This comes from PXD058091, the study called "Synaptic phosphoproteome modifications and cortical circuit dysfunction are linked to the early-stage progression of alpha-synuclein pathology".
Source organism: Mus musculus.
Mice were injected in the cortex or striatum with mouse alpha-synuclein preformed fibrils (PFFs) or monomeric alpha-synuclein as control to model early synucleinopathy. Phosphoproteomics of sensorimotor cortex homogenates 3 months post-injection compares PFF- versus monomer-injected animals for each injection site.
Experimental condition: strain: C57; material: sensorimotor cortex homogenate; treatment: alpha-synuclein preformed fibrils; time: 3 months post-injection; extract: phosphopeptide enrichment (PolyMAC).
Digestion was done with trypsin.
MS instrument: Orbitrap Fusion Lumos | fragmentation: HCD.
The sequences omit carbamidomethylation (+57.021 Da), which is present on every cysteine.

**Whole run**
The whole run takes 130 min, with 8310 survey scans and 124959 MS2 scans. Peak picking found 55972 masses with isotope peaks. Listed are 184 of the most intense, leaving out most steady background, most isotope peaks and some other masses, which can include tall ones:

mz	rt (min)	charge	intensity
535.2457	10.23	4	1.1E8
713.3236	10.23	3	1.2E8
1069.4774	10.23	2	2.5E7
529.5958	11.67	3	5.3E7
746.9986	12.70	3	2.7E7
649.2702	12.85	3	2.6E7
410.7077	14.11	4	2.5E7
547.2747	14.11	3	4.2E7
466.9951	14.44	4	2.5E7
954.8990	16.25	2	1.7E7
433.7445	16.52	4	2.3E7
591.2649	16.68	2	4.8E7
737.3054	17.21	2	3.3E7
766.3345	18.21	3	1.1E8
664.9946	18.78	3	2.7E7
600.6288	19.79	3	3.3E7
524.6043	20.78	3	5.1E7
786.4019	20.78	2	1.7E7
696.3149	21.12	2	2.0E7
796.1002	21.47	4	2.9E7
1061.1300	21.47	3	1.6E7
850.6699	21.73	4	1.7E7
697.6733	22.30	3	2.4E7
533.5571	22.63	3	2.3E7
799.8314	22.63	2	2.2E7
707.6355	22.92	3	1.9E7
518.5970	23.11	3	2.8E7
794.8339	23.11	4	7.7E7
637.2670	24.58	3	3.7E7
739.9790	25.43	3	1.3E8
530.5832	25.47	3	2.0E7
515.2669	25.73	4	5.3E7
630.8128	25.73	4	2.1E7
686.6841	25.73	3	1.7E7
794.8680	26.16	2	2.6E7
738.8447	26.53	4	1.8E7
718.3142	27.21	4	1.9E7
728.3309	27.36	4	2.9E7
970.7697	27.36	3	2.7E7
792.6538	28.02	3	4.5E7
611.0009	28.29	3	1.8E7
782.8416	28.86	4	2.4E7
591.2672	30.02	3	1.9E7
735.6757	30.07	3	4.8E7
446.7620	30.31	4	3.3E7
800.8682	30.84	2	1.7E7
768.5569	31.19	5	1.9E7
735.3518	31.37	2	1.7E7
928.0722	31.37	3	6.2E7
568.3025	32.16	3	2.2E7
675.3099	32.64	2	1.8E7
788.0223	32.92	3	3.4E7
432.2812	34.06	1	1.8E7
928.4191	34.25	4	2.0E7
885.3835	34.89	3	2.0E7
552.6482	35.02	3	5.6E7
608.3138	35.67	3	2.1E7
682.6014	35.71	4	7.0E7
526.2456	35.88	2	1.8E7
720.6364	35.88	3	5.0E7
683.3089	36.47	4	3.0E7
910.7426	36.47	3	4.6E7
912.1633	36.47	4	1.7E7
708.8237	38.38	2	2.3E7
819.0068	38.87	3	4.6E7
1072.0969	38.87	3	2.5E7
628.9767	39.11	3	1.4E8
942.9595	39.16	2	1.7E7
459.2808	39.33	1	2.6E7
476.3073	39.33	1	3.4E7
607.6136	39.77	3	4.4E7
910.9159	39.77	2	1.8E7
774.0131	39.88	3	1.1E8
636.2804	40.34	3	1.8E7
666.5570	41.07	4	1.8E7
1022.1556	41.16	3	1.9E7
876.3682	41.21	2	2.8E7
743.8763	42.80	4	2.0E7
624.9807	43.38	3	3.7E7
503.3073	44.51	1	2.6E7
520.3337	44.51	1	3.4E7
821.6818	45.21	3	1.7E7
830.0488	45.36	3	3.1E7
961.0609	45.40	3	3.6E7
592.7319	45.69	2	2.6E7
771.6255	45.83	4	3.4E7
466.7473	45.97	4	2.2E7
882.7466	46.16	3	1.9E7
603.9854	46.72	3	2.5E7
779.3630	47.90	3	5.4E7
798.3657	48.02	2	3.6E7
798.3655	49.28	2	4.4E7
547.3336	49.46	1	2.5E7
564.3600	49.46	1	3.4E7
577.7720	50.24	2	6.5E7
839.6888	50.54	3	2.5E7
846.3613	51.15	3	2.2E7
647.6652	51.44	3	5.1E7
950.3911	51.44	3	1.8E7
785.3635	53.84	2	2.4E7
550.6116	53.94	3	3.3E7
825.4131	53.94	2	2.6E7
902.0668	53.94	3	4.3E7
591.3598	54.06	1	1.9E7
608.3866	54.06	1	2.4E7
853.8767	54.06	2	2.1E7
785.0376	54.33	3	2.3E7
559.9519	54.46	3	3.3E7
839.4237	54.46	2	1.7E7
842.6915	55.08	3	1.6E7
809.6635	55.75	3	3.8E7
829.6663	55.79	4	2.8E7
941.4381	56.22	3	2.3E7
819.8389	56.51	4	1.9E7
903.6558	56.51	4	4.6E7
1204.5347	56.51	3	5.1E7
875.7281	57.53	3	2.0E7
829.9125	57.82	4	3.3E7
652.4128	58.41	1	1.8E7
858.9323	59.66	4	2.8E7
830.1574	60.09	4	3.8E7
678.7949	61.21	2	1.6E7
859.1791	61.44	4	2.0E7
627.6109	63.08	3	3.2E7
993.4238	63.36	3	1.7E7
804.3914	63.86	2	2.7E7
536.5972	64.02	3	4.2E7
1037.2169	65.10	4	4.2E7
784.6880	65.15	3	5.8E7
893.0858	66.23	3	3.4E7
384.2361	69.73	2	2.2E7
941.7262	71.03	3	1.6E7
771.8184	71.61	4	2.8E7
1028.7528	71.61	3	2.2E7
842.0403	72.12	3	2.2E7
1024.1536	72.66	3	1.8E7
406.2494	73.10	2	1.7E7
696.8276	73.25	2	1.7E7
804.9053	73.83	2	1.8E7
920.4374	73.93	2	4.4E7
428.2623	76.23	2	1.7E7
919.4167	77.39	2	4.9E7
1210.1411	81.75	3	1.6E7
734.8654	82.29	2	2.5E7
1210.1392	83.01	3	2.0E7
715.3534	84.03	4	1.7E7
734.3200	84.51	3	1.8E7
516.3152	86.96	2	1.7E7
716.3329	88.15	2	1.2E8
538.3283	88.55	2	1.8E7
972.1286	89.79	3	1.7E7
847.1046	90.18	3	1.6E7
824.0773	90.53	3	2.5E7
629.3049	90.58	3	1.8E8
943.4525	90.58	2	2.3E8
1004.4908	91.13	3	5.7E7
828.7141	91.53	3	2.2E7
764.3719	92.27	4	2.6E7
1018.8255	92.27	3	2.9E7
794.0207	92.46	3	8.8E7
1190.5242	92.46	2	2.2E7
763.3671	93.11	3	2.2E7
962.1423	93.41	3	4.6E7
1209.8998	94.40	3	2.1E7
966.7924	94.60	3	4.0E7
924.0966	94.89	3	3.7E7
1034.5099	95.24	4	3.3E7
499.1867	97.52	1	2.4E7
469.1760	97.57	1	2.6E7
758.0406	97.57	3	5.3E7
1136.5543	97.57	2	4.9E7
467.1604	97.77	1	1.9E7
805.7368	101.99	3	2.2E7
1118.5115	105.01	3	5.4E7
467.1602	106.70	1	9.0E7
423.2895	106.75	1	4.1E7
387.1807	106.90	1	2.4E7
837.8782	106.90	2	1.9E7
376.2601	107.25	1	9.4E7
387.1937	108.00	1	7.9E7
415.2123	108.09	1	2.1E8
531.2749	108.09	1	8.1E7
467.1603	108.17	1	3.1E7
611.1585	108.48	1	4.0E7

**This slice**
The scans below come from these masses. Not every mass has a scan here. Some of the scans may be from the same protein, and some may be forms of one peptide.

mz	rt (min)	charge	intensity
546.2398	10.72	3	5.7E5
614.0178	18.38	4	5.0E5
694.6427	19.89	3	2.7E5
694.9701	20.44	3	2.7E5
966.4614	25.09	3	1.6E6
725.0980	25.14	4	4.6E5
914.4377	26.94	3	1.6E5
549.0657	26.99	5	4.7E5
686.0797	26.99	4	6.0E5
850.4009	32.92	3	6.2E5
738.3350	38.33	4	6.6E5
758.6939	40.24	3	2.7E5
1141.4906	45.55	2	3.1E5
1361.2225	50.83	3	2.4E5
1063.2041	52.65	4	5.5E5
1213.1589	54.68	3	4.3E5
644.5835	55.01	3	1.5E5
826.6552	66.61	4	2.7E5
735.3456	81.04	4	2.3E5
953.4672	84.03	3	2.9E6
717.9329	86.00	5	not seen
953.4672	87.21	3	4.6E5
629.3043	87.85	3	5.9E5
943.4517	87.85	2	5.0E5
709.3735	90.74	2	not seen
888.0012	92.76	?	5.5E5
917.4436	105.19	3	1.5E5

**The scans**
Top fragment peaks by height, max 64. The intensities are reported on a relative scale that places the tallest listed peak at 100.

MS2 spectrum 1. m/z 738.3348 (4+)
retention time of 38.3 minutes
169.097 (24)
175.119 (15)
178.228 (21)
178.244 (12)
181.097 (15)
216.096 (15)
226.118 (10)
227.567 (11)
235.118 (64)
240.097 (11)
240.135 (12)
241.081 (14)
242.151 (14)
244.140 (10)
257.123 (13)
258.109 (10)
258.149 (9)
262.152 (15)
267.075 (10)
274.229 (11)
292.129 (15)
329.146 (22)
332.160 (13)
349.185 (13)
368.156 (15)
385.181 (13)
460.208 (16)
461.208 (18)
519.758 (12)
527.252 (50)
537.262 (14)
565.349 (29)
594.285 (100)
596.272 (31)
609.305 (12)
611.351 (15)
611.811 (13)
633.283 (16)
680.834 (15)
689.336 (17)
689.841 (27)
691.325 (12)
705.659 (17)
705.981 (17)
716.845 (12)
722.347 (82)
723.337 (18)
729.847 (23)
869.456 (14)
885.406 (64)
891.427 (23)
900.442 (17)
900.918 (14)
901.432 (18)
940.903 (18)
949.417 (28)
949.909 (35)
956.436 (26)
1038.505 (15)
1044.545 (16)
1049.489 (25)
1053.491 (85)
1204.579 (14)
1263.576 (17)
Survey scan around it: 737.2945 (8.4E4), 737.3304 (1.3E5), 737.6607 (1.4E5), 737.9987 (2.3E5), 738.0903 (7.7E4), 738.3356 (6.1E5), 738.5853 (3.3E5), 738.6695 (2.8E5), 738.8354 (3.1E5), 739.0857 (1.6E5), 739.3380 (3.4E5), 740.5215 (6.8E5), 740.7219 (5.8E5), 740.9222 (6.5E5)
Potential peptides:
1) HPGDAPVLNHPS(ph)PPGSQEPAYQGSTSSR (0.50)
2) HPGDAPVLNHPSPPGS(ph)QEPAYQGSTSSR (0.40)
From: Rho guanine nucleotide exchange factor 11 (Arhgef11, Q68FM7)
Fragment annotation, assuming the first: int(AP) (169.097) | y1 (175.119) | int(SQ) (216.096) | b2 (235.118) | int(QE-H2O) (240.097) | y2-H2O (244.140) | int(QE) (258.109) | y2 (262.152) | int(YQ) (292.129) | y3-NH3 (332.160) | y3 (349.185) | b10++ (519.758) | y10++ (527.252) | y5 (537.262) | y6 (594.285) | int(PPGSQE) (596.272) | b18+++ (633.283) | y7 (722.347) | y8 (885.406) | b18-NH3++ (940.903) | b18++ (949.417) | y9 (956.436) | b10 (1038.505) | y10 (1053.491) | b12-H3PO4 (1204.579) | y24-H2O++ (1263.576)

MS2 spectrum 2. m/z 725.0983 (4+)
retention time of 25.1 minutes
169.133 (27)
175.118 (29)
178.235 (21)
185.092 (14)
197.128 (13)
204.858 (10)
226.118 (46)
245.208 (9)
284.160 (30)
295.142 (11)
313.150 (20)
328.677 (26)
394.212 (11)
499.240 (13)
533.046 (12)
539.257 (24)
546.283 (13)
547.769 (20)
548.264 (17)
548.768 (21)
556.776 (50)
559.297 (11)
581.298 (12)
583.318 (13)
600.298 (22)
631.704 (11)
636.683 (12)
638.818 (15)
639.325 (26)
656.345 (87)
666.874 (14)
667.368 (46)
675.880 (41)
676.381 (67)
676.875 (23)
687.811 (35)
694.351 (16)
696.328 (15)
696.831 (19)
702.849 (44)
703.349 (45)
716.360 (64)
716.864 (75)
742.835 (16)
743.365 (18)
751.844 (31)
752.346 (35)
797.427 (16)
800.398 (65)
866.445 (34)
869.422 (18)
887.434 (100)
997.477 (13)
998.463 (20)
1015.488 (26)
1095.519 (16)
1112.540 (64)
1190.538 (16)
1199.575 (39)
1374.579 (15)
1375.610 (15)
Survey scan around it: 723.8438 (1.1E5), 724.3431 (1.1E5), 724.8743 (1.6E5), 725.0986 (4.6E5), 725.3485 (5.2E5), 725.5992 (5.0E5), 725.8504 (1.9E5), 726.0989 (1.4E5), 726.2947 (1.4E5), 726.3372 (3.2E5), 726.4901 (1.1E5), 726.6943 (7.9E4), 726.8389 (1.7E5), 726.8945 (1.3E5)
Potential peptides:
1) SPSQQRLS(ph)PQGQQPVSPQSGSPQQQR (0.90)
From: Synapsin-3 (Syn3, Q8JZP2)
Fragment annotation: int(PV-CO) (169.133) | y1 (175.118) | b2 (185.092) | int(PV) (197.128) | int(PQ) (226.118) | int(PVS) (284.160) | int(PSQ-H2O) (295.142) | int(PSQ) (313.150) | y5++ (328.677) | y9-H2O++ (499.240) | int(PQGQQ) (539.257) | b10-H3PO4++ (546.283) | y10-H2O++ (547.769) | y10-NH3++ (548.264) | y10-NH3++ isotope (548.768) | y10++ (556.776) | y4 (559.297) | y11++ (600.298) | b12-H3PO4++ (638.818) | y5-NH3 (639.325) | y5 (656.345) | b12++ (687.811) | b13-H3PO4++ (702.849) | b13-H3PO4++ isotope (703.349) | b13-H2O++ (742.835) | b13++ (751.844) | b13++ isotope (752.346) | b7 (797.427) | y7 (800.398) | b8-H3PO4 (866.445) | y8-H2O (869.422) | y8 (887.434) | y9-H2O (997.477) | y9-NH3 (998.463) | y9 (1015.488) | y10-NH3 (1095.519) | y10 (1112.540) | y11 (1199.575)

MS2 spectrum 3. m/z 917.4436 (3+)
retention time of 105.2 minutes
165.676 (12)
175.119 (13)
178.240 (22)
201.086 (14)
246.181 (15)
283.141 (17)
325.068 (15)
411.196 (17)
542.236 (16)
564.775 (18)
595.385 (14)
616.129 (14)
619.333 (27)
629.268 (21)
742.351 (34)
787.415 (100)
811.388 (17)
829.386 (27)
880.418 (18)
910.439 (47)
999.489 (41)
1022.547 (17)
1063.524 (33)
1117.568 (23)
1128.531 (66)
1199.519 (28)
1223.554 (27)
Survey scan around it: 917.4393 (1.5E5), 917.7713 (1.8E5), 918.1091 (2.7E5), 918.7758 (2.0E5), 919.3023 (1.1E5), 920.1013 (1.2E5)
Potential peptides:
1) AYHEQLSVAEITNACFEPANQMVK (0.90)
From: Tubulin alpha-1A chain (Tuba1a, P68369) (or a close relative)
Fragment annotation: int(AE) (201.086) | y2 (246.181) | int(PAN) (283.141) | int(PANQ) (411.196) | int(PANQM) (542.236) | b10++ (564.775) | b5 (629.268) | b6 (742.351) | y7 (787.415) | b7 (829.386) | b8-H2O (910.439) | b9 (999.489) | y9 (1063.524) | b10 (1128.531) | y10 (1223.554)

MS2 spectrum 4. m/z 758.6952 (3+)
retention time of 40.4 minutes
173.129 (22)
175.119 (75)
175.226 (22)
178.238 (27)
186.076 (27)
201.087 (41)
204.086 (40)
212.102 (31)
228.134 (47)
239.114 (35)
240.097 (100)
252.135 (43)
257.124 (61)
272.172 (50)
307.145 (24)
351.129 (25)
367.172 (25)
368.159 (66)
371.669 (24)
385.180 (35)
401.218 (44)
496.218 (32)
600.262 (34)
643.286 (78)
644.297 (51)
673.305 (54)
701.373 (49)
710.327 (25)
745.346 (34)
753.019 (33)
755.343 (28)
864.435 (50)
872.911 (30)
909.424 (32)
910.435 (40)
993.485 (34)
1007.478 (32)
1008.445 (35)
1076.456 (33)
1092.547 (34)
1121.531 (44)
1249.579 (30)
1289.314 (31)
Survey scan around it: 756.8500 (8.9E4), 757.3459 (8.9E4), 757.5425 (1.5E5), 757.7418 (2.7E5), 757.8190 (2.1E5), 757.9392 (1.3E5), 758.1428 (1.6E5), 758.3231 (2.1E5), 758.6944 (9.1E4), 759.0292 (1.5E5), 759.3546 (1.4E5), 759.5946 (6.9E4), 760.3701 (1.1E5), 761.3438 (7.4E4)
Potential peptides:
1) QQQQQQQQQQEYHELFR (0.99)
From: Serine/threonine-protein kinase SIK3 (Sik3, Q6P4S6)
Fragment annotation: y1 (175.119) | b2-H2O (239.114) | b2-NH3 (240.097) | b2 (257.124) | b3-H2O (367.172) | b3-NH3 (368.159) | b3 (385.180) | b4-NH3 (496.218) | y5 (701.373) | parent-NH3+++ (753.019) | y6 (864.435) | y13-NH3++ (872.911) | y7 (993.485) | b8-H2O (1007.478) | b8-NH3 (1008.445) | y8 (1121.531) | y9 (1249.579)

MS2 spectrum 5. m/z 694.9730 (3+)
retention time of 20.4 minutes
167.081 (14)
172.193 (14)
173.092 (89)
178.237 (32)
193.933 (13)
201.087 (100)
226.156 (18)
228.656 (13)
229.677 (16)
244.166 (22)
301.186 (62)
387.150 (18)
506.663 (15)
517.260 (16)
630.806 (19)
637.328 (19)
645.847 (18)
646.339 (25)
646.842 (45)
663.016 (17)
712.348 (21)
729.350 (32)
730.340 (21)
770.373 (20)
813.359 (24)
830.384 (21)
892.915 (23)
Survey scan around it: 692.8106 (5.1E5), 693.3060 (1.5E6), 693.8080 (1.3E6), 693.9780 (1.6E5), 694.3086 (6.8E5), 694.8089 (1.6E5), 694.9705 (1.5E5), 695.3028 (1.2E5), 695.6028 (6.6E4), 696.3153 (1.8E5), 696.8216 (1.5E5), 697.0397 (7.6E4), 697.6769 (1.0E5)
Potential peptides:
1) AEADAS(ph)GNLTKESPDTN(deam)GPK (0.75)
From: A-kinase anchor protein 12 (Akap12, Q9WTQ5), if the peptide is right
Fragment annotation: a2 (173.092) | b2 (201.087) | y2-H2O (226.156) | y2 (244.166) | y3 (301.186) | b4 (387.150) | y5 (517.260) | y7 (729.350) | y15++ (813.359) | y18-H3PO4++ (892.915)

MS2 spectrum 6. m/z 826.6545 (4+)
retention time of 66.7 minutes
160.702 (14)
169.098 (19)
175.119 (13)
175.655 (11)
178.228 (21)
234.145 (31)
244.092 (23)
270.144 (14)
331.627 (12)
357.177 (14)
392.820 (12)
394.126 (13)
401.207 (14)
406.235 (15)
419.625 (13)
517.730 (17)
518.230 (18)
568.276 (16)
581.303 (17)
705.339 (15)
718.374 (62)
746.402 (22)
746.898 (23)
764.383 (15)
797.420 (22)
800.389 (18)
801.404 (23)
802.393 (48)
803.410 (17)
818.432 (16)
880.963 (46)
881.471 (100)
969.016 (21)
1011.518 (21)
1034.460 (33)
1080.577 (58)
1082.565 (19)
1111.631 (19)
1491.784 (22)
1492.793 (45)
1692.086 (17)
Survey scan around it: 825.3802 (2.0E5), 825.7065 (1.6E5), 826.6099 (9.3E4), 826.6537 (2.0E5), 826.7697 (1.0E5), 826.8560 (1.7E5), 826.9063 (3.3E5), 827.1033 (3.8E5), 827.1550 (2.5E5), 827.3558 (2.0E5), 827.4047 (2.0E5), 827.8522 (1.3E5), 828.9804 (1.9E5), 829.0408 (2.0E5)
Potential peptides:
1) TAS(ph)PLSTAAATMVSSSPATPSNIPHKPSQSTAK (0.25)
2) TASPLS(ph)TAAATMVSSSPATPSNIPHKPSQSTAK (0.20)
3) TASPLST(ph)AAATMVSSSPATPSNIPHKPSQSTAK (0.10)
From: CAP-Gly domain-containing linker protein 1 (Clip1, Q922J3), if the peptide is right
Fragment annotation, assuming the first: int(PAT) (270.144) | int(SPAT) (357.177) | y4 (406.235) | int(PATPSN) (568.276) | y7 (718.374) | y14++ (746.402) | y14++ isotope (746.898) | y17++ (880.963) | y20++ (1011.518) | b11-H2O (1034.460) | y10 (1080.577) | y14 (1491.784)

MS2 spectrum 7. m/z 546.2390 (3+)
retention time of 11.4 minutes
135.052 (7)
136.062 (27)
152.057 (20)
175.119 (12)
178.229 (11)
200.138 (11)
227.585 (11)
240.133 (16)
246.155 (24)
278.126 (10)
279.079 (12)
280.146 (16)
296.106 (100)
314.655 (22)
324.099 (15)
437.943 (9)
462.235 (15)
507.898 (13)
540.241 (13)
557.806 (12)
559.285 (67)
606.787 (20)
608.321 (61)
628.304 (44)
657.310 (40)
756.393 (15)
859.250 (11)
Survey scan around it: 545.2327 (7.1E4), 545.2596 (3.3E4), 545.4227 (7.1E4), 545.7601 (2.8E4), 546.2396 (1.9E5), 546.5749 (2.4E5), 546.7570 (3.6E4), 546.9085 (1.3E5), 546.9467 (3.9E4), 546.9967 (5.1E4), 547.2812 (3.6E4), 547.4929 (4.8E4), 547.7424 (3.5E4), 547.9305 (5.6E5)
Potential peptides:
1) CYTTEKKS(ph)PSEAR (0.99)
From: Microtubule-associated protein 1B (Map1b, P14873)
Fragment annotation: y1 (175.119) | y2 (246.155) | y5++ (280.146) | a2 (296.106) | y6-H3PO4++ (314.655) | b2 (324.099) | y4 (462.235) | parent-H2O+++ (540.241) | y10-H3PO4++ (557.806) | y5 (559.285) | y10++ (606.787) | y11-H3PO4++ (608.321) | y6-H3PO4 (628.304) | y11++ (657.310) | y7-H3PO4 (756.393)

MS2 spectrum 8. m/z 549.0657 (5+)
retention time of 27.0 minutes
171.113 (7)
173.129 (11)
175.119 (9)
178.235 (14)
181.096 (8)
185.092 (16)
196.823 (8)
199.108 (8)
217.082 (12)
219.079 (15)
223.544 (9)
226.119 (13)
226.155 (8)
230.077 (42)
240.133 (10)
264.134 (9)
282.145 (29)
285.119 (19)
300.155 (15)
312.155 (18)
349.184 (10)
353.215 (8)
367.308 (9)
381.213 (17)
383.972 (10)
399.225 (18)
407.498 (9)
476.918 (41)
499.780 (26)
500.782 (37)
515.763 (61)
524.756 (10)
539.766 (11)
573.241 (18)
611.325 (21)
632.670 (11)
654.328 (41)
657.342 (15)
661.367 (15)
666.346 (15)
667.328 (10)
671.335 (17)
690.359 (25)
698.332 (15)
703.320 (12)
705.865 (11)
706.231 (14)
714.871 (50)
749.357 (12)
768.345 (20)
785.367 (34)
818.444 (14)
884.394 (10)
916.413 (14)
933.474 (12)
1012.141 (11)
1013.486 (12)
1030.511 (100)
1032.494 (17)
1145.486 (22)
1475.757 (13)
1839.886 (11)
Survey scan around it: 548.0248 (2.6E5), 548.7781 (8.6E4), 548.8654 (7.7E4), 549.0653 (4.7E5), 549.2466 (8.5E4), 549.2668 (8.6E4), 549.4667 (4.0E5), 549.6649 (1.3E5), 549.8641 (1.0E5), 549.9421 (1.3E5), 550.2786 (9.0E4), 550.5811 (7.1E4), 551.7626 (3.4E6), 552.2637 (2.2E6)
Potential peptides:
1) GGDMSEEKPVDPAPTTVPDGENKKDK (0.90)
From: Thioredoxin-related transmembrane protein 2 (Tmx2, Q9D710)
Fragment annotation: b3 (230.077) | int(PTT-H2O) (282.145) | int(PTT) (300.155) | int(PVD) (312.155) | y6++ (381.213) | int(PTTV) (399.225) | y13+++ (476.918) | y9++ (515.763) | b11++ (573.241) | y12-H2O++ (657.342) | y12++ (666.346) | y13-H2O++ (705.865) | b7 (706.231) | y13++ (714.871) | y7 (818.444) | y8 (933.474) | y9-NH3 (1013.486) | y9 (1030.511) | b11 (1145.486)

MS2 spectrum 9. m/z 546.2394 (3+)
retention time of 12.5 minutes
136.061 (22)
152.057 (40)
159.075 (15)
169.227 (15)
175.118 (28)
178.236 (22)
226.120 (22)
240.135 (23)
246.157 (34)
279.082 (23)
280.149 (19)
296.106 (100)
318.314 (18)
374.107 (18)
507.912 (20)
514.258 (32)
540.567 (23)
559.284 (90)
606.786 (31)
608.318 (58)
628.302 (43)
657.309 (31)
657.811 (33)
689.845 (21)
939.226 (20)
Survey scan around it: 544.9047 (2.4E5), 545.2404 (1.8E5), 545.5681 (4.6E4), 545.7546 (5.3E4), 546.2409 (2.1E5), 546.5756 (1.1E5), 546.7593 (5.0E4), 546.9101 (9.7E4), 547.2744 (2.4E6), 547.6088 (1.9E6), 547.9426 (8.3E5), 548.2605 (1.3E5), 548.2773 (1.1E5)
The same precursor as scan 7. The peaks in common include scan 7's y1, y2, y5, y5++, y10++ and y11++.
Potential peptides:
1) CYTTEKKS(ph)PSEAR (0.98)
From: Microtubule-associated protein 1B (Map1b, P14873)
Fragment annotation: y1 (175.118) | y2 (246.157) | y5++ (280.149) | a2 (296.106) | parent-NH3+++ (540.567) | y5 (559.284) | y10++ (606.786) | y11-H3PO4++ (608.318) | y6-H3PO4 (628.302) | y11++ (657.309) | y11++ isotope (657.811) | y12-H3PO4++ (689.845)

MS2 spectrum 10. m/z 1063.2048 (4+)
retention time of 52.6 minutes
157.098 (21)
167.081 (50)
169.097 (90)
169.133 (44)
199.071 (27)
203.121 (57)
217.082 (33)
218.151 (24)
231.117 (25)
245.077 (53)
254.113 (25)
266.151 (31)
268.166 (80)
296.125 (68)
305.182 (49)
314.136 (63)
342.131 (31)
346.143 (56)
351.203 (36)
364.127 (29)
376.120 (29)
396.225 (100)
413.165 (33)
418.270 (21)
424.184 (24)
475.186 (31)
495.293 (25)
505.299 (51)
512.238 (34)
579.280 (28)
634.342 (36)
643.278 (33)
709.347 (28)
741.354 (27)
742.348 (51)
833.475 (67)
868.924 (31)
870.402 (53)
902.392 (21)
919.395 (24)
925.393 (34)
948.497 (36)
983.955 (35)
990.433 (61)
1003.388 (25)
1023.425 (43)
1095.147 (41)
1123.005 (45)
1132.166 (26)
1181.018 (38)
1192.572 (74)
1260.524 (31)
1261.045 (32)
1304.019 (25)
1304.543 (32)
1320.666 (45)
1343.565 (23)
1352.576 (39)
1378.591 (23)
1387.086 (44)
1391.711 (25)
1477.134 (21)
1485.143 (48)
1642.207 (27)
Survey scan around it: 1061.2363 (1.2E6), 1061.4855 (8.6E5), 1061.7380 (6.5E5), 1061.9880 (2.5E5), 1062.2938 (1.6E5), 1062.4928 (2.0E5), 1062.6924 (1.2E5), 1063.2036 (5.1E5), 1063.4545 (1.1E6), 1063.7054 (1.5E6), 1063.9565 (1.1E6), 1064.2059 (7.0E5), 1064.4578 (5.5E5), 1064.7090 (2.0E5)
Potential peptides:
1) VMDEPAVQPSEPVS(ph)PSCDYDTETDEAKEDDAKESLSAK (0.85)
2) VMDEPAVQPSEPVSPS(ph)CDYDTETDEAKEDDAKESLSAK (0.10)
From: Diacylglycerol kinase eta (Dgkh, D3YXJ0)
Fragment annotation, assuming the first: int(PA) (169.097) | int(SE-H2O) (199.071) | a2 (203.121) | int(SE) (217.082) | y2 (218.151) | b2 (231.117) | int(DE) (245.077) | int(PAV) (268.166) | int(PSE-H2O) (296.125) | y3 (305.182) | int(PSE) (314.136) | int(DEP) (342.131) | b3 (346.143) | int(PVS(ph)) (364.127) | int(MDE) (376.120) | int(PAVQ) (396.225) | int(DEPA) (413.165) | y4 (418.270) | b4 (475.186) | y5 (505.299) | y6 (634.342) | b6 (643.278) | b7 (742.348) | y8 (833.475) | y16++ (868.924) | b8 (870.402) | y9 (948.497) | y18++ (983.955) | y20++ (1123.005) | y11 (1192.572) | y22++ (1260.524) | y12 (1320.666) | y24-H2O++ (1343.565) | y24++ (1352.576) | y25-H3PO4++ (1387.086) | y13 (1391.711) | y27-H3PO4++ (1485.143)

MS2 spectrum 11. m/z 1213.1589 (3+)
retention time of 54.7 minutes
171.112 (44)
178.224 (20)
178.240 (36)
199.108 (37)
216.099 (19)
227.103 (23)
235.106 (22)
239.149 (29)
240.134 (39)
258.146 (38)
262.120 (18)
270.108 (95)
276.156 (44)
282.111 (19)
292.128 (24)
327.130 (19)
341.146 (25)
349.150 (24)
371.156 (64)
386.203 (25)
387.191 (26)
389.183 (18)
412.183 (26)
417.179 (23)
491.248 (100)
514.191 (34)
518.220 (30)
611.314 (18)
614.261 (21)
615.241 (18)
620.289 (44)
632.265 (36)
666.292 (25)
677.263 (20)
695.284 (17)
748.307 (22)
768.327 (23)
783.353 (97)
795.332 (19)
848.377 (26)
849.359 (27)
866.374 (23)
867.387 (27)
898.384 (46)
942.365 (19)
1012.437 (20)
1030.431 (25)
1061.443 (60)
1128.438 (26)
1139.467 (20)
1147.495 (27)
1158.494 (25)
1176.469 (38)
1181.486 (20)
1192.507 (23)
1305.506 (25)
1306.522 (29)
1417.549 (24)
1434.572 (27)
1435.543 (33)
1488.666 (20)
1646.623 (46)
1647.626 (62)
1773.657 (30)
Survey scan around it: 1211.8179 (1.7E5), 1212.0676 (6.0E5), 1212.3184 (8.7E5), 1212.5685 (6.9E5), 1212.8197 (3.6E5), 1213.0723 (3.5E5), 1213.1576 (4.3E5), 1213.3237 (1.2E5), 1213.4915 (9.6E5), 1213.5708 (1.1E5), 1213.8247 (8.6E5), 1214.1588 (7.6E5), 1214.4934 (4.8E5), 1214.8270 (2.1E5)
Potential peptides:
1) TPGDFNYAYQKPENAAGS(ph)PDEEDYDYESQEK (0.95)
From: Microtubule-associated protein 1B (Map1b, P14873)
Fragment annotation: a2 (171.112) | b2 (199.108) | int(SQ) (216.099) | int(PE) (227.103) | int(YA) (235.106) | y2-H2O (258.146) | int(FN) (262.120) | int(PGD) (270.108) | y2 (276.156) | int(YQ) (292.128) | int(PEN) (341.146) | int(NYA) (349.150) | b4 (371.156) | y3-H2O (386.203) | y3-NH3 (387.191) | int(PENA) (412.183) | int(PGDF) (417.179) | y4 (491.248) | b5 (518.220) | b6-H2O (614.261) | b6-NH3 (615.241) | y5 (620.289) | b6 (632.265) | y6 (783.353) | b7 (795.332) | b8 (866.374) | y7 (898.384) | y8 (1061.443) | b10-H2O (1139.467) | y9 (1176.469) | y10 (1305.506) | y11-NH3 (1417.549) | y11 (1434.572) | y13 (1646.623) | y13 isotope (1647.626)

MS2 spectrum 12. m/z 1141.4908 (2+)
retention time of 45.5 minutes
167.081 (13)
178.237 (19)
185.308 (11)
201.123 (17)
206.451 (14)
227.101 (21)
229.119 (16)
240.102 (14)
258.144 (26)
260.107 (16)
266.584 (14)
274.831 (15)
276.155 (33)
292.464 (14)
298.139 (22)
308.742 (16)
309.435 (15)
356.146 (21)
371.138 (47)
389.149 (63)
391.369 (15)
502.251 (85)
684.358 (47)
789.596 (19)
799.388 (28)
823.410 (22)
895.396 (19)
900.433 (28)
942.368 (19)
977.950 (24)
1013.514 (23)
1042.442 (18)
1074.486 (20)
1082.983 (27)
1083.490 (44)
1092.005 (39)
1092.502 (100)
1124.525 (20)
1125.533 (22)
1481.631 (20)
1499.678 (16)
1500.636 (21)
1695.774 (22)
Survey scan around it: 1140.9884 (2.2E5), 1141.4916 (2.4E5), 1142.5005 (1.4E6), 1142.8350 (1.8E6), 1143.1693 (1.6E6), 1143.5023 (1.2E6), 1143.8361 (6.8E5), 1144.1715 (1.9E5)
Potential peptides:
1) EVCVSGGDHTQLTDLS(ph)PEEK isolated at M+1 (0.99)
From: A-kinase anchor protein 12 (Akap12, Q9WTQ5)
Fragment annotation: a2 (201.123) | int(PE) (227.101) | b2 (229.119) | y2-H2O (258.144) | int(VC) (260.107) | y2 (276.155) | int(PEE) (356.146) | b3-H2O (371.138) | b3 (389.149) | y4 (502.251) | y6-H3PO4 (684.358) | y7-H3PO4 (799.388) | y8-H3PO4 (900.433) | y18-H3PO4++ (977.950) | y9-H3PO4 (1013.514) | parent-H3PO4++ (1092.005) | parent-H3PO4++ isotope (1092.502) | b14-H2O (1481.631) | y16-H3PO4 (1695.774)

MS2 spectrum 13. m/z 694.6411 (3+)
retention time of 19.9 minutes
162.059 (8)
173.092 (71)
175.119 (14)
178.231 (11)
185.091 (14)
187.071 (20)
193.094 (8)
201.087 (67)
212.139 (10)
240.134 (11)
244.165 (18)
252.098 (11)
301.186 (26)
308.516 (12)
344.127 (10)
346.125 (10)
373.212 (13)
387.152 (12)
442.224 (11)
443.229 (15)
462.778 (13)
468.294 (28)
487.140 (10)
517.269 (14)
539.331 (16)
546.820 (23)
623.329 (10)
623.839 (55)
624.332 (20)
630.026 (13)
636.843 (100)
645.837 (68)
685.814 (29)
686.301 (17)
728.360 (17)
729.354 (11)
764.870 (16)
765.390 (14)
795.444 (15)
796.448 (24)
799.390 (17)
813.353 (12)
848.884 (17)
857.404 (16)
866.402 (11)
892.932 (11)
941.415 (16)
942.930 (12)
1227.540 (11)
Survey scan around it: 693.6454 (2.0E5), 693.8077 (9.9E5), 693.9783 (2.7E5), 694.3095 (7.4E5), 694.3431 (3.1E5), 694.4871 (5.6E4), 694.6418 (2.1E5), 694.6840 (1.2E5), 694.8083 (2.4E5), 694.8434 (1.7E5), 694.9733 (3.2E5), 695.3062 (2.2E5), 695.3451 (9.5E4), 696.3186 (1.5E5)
Potential peptides:
1) AEADASGNLTKES(ph)PDTNGPK (0.75)
2) AEADAS(ph)GNLTKESPDTNGPK (0.10)
From: A-kinase anchor protein 12 (Akap12, Q9WTQ5)
Fragment annotation, assuming the first: a2 (173.092) | b2 (201.087) | y2 (244.165) | y3 (301.186) | b4 (387.152) | y7 (728.360) | y16-H3PO4++ (799.390) | y18++ (941.415)

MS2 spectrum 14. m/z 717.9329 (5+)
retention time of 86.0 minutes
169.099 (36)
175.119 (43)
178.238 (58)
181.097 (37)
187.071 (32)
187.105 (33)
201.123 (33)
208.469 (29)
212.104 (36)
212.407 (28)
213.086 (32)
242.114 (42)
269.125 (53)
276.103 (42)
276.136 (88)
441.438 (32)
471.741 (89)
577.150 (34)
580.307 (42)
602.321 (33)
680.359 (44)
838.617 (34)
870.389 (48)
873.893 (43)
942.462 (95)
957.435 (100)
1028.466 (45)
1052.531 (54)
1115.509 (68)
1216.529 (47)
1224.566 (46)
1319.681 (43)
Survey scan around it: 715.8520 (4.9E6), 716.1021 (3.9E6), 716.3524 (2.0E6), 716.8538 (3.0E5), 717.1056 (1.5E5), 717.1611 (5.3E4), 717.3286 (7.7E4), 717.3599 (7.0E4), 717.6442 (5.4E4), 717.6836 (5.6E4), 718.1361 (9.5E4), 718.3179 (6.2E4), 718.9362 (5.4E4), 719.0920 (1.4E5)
Potential peptides:
1) GPSPLVTMTPAVPAVT(ph)PVDEESSDGEPDQEAVQR (0.20)
2) GPSPLVTMT(ph)PAVPAVTPVDEESSDGEPDQEAVQR (0.15)
3) GPSPLVTMTPAVPAVTPVDEESS(ph)DGEPDQEAVQR (0.10)
4) GPSPLVTMTPAVPAVTPVDEES(ph)SDGEPDQEAVQR (0.05)
From: Serine/threonine-protein kinase SIK3 (Sik3, Q6P4S6), if the peptide is right
Fragment annotation, assuming the first: y1 (175.119) | b3 (242.114) | y8++ (471.741) | y5 (602.321) | y8 (942.462) | b11 (1052.531) | b14 (1319.681)

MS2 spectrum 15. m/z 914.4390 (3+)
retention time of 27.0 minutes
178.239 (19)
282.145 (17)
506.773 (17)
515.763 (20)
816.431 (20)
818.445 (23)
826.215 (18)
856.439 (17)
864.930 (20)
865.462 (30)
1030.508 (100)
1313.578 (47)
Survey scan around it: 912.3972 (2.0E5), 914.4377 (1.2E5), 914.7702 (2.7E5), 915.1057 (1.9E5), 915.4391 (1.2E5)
The same neutral mass as scan 8, in a different charge state and at about the same time. The peaks in common include scan 8's y7, y9 and y9++.
Potential peptides:
1) GGDMSEEKPVDPAPTTVPDGENKKDK (0.60)
From: Thioredoxin-related transmembrane protein 2 (Tmx2, Q9D710), if the peptide is right
Fragment annotation: y9++ (515.763) | y7 (818.445) | y16++ (856.439) | y9 (1030.508) | b13 (1313.578)

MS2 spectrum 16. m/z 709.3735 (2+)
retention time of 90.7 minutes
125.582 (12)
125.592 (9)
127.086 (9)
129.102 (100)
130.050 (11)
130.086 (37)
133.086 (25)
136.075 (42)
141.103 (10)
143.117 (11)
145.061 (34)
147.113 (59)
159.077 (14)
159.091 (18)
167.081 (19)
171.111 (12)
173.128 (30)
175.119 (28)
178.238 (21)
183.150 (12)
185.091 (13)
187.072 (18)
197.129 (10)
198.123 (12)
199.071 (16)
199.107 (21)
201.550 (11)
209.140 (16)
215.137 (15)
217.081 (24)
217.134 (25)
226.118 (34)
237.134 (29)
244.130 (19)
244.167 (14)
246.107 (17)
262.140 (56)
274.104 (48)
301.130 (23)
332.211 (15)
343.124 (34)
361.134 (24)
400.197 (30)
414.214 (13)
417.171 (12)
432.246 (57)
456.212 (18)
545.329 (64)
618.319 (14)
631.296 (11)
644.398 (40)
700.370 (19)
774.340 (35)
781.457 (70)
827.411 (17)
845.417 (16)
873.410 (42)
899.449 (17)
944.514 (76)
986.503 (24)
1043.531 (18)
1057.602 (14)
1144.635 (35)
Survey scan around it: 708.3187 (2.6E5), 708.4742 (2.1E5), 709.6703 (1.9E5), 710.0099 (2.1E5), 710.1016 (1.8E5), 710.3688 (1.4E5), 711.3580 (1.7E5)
Potential peptides:
1) SGESLYHVLGLDK (0.99)
From: DnaJ homolog subfamily C member 5 (Dnajc5, P60904)
Fragment annotation: y1-H2O (129.102) | y1-NH3 (130.086) | Y immonium (136.075) | b2 (145.061) | y1 (147.113) | int(GE-CO) (159.077) | int(GE) (187.072) | int(ES-H2O) (199.071) | int(HV-CO) (209.140) | int(ES) (217.081) | int(HV) (237.134) | y2-H2O (244.130) | a3 (246.107) | y2 (262.140) | b3 (274.104) | int(YH) (301.130) | b4-H2O (343.124) | b4 (361.134) | int(YHV) (400.197) | int(LYH) (414.214) | y4 (432.246) | b5-H2O (456.212) | y5 (545.329) | y6 (644.398) | parent-H2O++ (700.370) | b7 (774.340) | y7 (781.457) | a8 (845.417) | b8 (873.410) | y8 (944.514) | b9 (986.503) | y9 (1057.602) | y10 (1144.635)

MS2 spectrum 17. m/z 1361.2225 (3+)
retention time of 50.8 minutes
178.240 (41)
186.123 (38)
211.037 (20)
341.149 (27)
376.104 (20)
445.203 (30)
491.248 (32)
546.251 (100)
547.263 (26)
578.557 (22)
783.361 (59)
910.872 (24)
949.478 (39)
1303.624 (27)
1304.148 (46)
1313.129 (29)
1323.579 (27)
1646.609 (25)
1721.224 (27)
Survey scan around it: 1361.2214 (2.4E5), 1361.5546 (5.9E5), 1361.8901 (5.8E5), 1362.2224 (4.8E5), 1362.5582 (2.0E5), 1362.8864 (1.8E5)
Relative to scan 11, the neutral mass is about 444.19 Da heavier. Recurring here: scan 11's y4, y6 and y13.
Potential peptides:
1) DSGGKTPGDFNYAYQKPENAAGS(ph)PDEEDYDYESQEK (0.55)
From: Microtubule-associated protein 1B (Map1b, P14873), if the peptide is right
Fragment annotation: b5 (445.203) | y4 (491.248) | b6 (546.251) | y6 (783.361) | y13 (1646.609)

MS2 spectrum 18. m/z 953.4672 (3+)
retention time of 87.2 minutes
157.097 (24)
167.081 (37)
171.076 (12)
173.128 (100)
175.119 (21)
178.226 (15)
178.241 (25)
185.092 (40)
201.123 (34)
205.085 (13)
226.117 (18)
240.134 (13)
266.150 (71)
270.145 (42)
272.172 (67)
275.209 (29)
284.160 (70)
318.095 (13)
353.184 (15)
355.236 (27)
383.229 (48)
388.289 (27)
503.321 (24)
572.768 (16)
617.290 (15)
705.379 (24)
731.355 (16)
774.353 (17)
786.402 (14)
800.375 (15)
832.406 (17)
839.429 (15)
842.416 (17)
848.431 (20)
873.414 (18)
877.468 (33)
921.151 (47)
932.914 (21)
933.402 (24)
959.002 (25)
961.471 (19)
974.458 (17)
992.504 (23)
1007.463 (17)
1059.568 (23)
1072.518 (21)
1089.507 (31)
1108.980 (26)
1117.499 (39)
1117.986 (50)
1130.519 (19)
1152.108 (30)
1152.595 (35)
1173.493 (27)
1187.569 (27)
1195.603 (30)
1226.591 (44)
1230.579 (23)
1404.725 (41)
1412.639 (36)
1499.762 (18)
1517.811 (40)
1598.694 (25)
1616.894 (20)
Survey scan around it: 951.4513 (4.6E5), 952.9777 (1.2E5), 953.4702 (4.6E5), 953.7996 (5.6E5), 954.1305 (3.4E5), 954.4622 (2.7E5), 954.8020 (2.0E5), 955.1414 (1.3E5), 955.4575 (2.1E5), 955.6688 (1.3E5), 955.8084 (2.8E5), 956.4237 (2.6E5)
Potential peptides:
1) SLS(ph)TSGESLYHVLGLDKNATSDDIKK (0.65)
2) S(ph)LSTSGESLYHVLGLDKNATSDDIKK (0.10)
3) SLST(ph)SGESLYHVLGLDKNATSDDIKK (0.10)
4) SLSTS(ph)GESLYHVLGLDKNATSDDIKK (0.05)
From: DnaJ homolog subfamily C member 5 (Dnajc5, P60904)
Fragment annotation, assuming the first: a2 (173.128) | b2 (201.123) | b3-H3PO4 (270.145) | y2 (275.209) | int(SDD) (318.095) | y3 (388.289) | y4 (503.321) | b11-H3PO4++ (572.768) | y6 (705.379) | y8 (877.468) | y17++ (959.002) | b10-H3PO4 (1007.463) | y21++ (1152.108) | y22++ (1195.603) | y13 (1404.725) | y14 (1517.811) | y15 (1616.894)

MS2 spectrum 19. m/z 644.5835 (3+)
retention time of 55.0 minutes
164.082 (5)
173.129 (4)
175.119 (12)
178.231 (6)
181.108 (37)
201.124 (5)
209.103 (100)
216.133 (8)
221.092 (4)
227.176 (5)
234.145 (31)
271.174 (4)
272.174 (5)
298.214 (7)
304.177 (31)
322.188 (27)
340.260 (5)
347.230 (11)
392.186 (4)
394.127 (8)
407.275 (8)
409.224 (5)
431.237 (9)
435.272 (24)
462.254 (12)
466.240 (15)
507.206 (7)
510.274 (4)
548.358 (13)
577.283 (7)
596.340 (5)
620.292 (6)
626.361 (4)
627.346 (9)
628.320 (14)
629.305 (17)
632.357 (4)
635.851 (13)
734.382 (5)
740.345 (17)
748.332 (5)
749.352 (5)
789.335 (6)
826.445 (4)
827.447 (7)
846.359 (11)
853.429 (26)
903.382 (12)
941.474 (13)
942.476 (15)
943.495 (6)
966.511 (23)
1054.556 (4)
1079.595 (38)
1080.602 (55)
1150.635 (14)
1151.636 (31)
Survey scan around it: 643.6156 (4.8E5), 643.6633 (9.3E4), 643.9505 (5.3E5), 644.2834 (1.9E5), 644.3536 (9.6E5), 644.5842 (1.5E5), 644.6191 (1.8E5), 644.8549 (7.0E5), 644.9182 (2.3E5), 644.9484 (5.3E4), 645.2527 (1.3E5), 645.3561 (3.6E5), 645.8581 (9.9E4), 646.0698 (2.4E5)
Potential peptides:
1) S(ph)CSLDLGDTGGCYGYAR (0.55)
2) SCS(ph)LDLGDTGGCYGYAR (0.20)
3) SCSLDLGDT(ph)GGCYGYAR (0.10)
From: Leucine-rich repeat and fibronectin type-III domain-containing protein 4 (Lrfn4, Q80XU8)
Fragment annotation, assuming the first: y1 (175.119) | y3-NH3 (392.186) | y3 (409.224) | y4 (466.240) | y5 (629.305) | y6 (789.335) | y7 (846.359) | y8 (903.382)
Probably mixed in: HALIIYDDLSK (2+), giving b2 (209.103) | y2 (234.145) | b3 (322.188) | y3 (347.230) | b4 (435.272) | y4 (462.254) | b5 (548.358) | y5 (577.283) | y6 (740.345) | b7 (826.445) | y7 (853.429) | b8 (941.474) | y8 (966.511) | b9 (1054.556) | y9 (1079.595) | y10 (1150.635)

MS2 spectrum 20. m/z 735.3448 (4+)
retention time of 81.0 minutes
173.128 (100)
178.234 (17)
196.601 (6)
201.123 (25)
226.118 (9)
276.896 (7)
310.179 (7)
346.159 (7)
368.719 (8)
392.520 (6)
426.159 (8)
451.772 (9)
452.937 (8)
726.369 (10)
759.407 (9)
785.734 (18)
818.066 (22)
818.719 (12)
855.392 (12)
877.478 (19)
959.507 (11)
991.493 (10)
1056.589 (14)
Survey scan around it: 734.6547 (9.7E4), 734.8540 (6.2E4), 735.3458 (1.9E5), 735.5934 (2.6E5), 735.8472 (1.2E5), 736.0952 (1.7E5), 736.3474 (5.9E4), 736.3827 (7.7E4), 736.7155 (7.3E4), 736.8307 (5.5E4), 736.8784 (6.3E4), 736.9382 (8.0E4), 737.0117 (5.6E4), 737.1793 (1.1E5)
Potential peptides:
1) SLS(ph)TSGES(ph)LYHVLGLDKNATSDDIKK (0.10)
2) SLS(ph)TS(ph)GESLYHVLGLDKNATSDDIKK (0.10)
3) SLSTS(ph)GES(ph)LYHVLGLDKNATSDDIKK (0.10)
From: DnaJ homolog subfamily C member 5 (Dnajc5, P60904), if the peptide is right
Fragment annotation, assuming the first: a2 (173.128) | b2 (201.123) | y14++ (759.407) | y8 (877.478) | y9 (991.493)

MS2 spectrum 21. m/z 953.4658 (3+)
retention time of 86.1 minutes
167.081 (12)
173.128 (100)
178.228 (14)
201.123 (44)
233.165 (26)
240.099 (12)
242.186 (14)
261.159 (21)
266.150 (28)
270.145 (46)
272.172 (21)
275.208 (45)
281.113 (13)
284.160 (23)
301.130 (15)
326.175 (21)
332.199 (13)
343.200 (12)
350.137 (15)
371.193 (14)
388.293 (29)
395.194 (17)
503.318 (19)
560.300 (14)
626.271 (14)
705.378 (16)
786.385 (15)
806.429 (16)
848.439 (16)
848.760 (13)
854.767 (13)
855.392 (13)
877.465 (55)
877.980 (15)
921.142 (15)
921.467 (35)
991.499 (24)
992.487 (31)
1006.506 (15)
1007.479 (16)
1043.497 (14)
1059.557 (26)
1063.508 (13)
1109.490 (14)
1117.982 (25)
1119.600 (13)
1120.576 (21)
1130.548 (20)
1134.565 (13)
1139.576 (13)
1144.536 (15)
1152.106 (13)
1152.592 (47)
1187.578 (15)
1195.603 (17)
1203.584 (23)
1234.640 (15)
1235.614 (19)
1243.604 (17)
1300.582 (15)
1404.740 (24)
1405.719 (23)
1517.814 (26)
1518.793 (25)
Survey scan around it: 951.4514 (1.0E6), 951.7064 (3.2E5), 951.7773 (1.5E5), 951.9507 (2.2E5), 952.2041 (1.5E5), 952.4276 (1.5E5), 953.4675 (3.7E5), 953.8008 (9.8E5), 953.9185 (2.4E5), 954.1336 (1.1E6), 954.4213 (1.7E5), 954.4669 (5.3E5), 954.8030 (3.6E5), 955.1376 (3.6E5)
Potential peptides:
1) SLS(ph)TSGESLYHVLGLDKNATSDDIKK (0.65)
2) SLSTS(ph)GESLYHVLGLDKNATSDDIKK (0.10)
3) SLST(ph)SGESLYHVLGLDKNATSDDIKK (0.10)
4) SLSTSGES(ph)LYHVLGLDKNATSDDIKK (0.10)
From: DnaJ homolog subfamily C member 5 (Dnajc5, P60904)
Fragment annotation, assuming the first: a2 (173.128) | b2 (201.123) | int(IK) (242.186) | b3-H3PO4 (270.145) | y2 (275.208) | int(YH) (301.130) | b4-H3PO4 (371.193) | y3 (388.293) | y4 (503.318) | y10++ (560.300) | y6 (705.378) | y7 (806.429) | y8 (877.465) | y9 (991.499) | b10-H3PO4 (1007.479) | y10 (1119.600) | b11-H3PO4 (1144.536) | y21++ (1152.106) | y22++ (1195.603) | y11 (1234.640) | b12-H3PO4 (1243.604) | y13 (1404.740) | y14 (1517.814)

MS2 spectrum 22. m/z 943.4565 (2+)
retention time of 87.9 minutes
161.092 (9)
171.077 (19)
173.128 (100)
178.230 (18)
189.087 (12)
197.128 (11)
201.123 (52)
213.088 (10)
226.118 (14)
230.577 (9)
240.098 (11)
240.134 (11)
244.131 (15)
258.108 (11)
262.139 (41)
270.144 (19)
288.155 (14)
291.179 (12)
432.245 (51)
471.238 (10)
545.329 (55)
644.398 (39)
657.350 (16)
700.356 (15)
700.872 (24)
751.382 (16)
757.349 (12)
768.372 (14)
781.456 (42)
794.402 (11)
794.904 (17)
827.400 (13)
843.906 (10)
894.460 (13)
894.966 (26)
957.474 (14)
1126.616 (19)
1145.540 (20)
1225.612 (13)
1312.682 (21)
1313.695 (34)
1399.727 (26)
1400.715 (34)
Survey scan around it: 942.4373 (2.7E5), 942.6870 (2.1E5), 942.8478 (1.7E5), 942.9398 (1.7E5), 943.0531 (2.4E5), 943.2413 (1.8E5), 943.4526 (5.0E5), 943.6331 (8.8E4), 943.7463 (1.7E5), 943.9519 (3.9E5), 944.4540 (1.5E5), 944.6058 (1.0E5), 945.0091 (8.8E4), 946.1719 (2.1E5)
Relative to scan 16, this peptide measures about 468.17 Da heavier. The peaks in common include scan 16's y2, y4, y5, y6 and y7.
Potential peptides:
1) SLSTSGES(ph)LYHVLGLDK (0.98)
From: DnaJ homolog subfamily C member 5 (Dnajc5, P60904)
Fragment annotation: int(ST-CO) (161.092) | int(ST-H2O) (171.077) | a2 (173.128) | int(ST) (189.087) | b2 (201.123) | y2-H2O (244.131) | y2 (262.139) | b3-H2O (270.144) | b3 (288.155) | y4 (432.245) | y5 (545.329) | y6 (644.398) | y7 (781.456) | y15-H3PO4++ (794.402) | y15-H3PO4++ isotope (794.904) | parent-H3PO4++ (894.460) | parent-H3PO4++ isotope (894.966) | y10-H3PO4 (1126.616) | y12-H3PO4 (1312.682) | y12-H3PO4 isotope (1313.695) | y13-H3PO4 (1399.727)

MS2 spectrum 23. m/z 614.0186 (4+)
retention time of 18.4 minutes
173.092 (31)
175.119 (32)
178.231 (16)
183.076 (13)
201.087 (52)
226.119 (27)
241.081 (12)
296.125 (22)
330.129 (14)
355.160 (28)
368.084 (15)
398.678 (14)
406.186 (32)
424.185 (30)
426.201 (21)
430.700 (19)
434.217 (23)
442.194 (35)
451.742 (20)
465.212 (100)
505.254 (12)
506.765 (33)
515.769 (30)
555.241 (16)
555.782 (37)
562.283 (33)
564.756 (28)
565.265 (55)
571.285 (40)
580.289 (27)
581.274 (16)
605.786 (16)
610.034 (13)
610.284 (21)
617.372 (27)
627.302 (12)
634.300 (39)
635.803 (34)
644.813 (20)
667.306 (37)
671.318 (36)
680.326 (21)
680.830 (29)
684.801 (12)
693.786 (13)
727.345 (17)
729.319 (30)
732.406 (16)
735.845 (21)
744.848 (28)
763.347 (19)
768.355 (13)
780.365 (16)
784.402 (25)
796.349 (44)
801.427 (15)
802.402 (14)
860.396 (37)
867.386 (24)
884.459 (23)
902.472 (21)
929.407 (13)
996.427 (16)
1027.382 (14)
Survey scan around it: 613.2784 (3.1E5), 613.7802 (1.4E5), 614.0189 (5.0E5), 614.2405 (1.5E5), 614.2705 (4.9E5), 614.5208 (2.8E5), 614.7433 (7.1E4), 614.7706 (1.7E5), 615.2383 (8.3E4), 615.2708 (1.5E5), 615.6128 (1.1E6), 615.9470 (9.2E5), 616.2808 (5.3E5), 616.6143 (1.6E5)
Potential peptides:
1) GPSEAPQEAEAEEGATS(ph)DGEKKR (0.80)
2) GPSEAPQEAEAEEGAT(ph)SDGEKKR (0.15)
From: A-kinase anchor protein 12 (Akap12, Q9WTQ5)
Fragment annotation, assuming the first: y1 (175.119) | int(EAE) (330.129) | int(PQE) (355.160) | b5-H2O (424.185) | int(EAPQ) (426.201) | b5 (442.194) | y8-H3PO4++ (451.742) | y10-H3PO4++ (515.769) | int(PQEAE) (555.241) | y10++ (564.756) | y11-H3PO4++ (580.289) | int(PSEAPQ) (610.284) | y5 (617.372) | y12-H3PO4++ (644.813) | b7 (667.306) | y13-H3PO4++ (680.326) | y13-H3PO4++ isotope (680.830) | y12-H2O++ (684.801) | y13++ (729.319) | y6 (732.406) | y14-H3PO4++ (744.848) | a8 (768.355) | y15-H3PO4++ (780.365) | b8 (796.349) | y7-H3PO4 (801.427) | b9 (867.386) | y8-H3PO4 (902.472) | b10 (996.427)

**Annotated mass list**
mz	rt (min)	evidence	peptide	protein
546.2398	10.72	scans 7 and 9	CYTTEKKS(ph)PSEAR	Map1b
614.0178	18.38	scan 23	GPSEAPQEAEAEEGATS(ph)DGEKKR (site uncertain)	Akap12
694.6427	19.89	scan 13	AEADASGNLTKES(ph)PDTNGPK (site uncertain)	Akap12
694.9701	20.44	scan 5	AEADAS(ph)GNLTKESPDTN(deam)GPK (uncertain)	Akap12, if the peptide is right
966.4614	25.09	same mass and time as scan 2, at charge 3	SPSQQRLS(ph)PQGQQPVSPQSGSPQQQR	Syn3
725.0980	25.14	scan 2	SPSQQRLS(ph)PQGQQPVSPQSGSPQQQR	Syn3
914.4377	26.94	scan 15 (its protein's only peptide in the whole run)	GGDMSEEKPVDPAPTTVPDGENKKDK (uncertain)	Tmx2, if the peptide is right (rests on one peptide)
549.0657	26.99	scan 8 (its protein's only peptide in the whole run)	GGDMSEEKPVDPAPTTVPDGENKKDK	Tmx2 (rests on one peptide)
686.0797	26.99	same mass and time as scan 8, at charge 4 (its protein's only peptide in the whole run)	GGDMSEEKPVDPAPTTVPDGENKKDK	Tmx2 (rests on one peptide)
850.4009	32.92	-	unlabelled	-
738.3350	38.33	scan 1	HPGDAPVLNHPS(ph)PPGSQEPAYQGSTSSR (site uncertain)	Arhgef11
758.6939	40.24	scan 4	QQQQQQQQQQEYHELFR	Sik3
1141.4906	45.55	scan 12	EVCVSGGDHTQLTDLS(ph)PEEK isolated at M+1	Akap12
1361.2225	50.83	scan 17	DSGGKTPGDFNYAYQKPENAAGS(ph)PDEEDYDYESQEK (uncertain)	Map1b, if the peptide is right
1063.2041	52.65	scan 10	VMDEPAVQPSEPVS(ph)PSCDYDTETDEAKEDDAKESLSAK (site uncertain)	Dgkh
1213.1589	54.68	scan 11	TPGDFNYAYQKPENAAGS(ph)PDEEDYDYESQEK	Map1b
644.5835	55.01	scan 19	S(ph)CSLDLGDTGGCYGYAR (site uncertain)	Lrfn4
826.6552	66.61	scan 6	TAS(ph)PLSTAAATMVSSSPATPSNIPHKPSQSTAK (only a guess)	Clip1, if the peptide is right
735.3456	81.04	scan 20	SLS(ph)TSGES(ph)LYHVLGLDKNATSDDIKK (only a guess)	Dnajc5, if the peptide is right
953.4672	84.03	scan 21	SLS(ph)TSGESLYHVLGLDKNATSDDIKK (site uncertain)	Dnajc5
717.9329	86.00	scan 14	GPSPLVTMTPAVPAVT(ph)PVDEESSDGEPDQEAVQR (only a guess)	Sik3, if the peptide is right
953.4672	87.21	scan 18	SLS(ph)TSGESLYHVLGLDKNATSDDIKK (site uncertain)	Dnajc5
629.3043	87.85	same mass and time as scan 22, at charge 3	SLSTSGES(ph)LYHVLGLDK	Dnajc5
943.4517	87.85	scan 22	SLSTSGES(ph)LYHVLGLDK	Dnajc5
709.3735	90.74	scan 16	SGESLYHVLGLDK	Dnajc5
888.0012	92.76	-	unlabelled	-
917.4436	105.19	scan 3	AYHEQLSVAEITNACFEPANQMVK	Tuba1a (or a close relative)

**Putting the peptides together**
- Scans 7, 9 and 11: 2 peptides of Microtubule-associated protein 1B (Map1b, P14873). These scans cover residues 1860-1890 and 2061-2073 of its 2464 residues. Scan 17 may belong here too.
- Scans 12, 13 and 23: 3 peptides of A-kinase anchor protein 12 (Akap12, Q9WTQ5). These scans cover residues 452-471, 568-590 and 1633-1652 of its 1684 residues. Scan 5 may belong here too.
- Scans 16, 18, 21 and 22: 3 peptides of DnaJ homolog subfamily C member 5 (Dnajc5, P60904). These scans cover residues 8-33 of its 198 residues. Scan 20 may belong here too.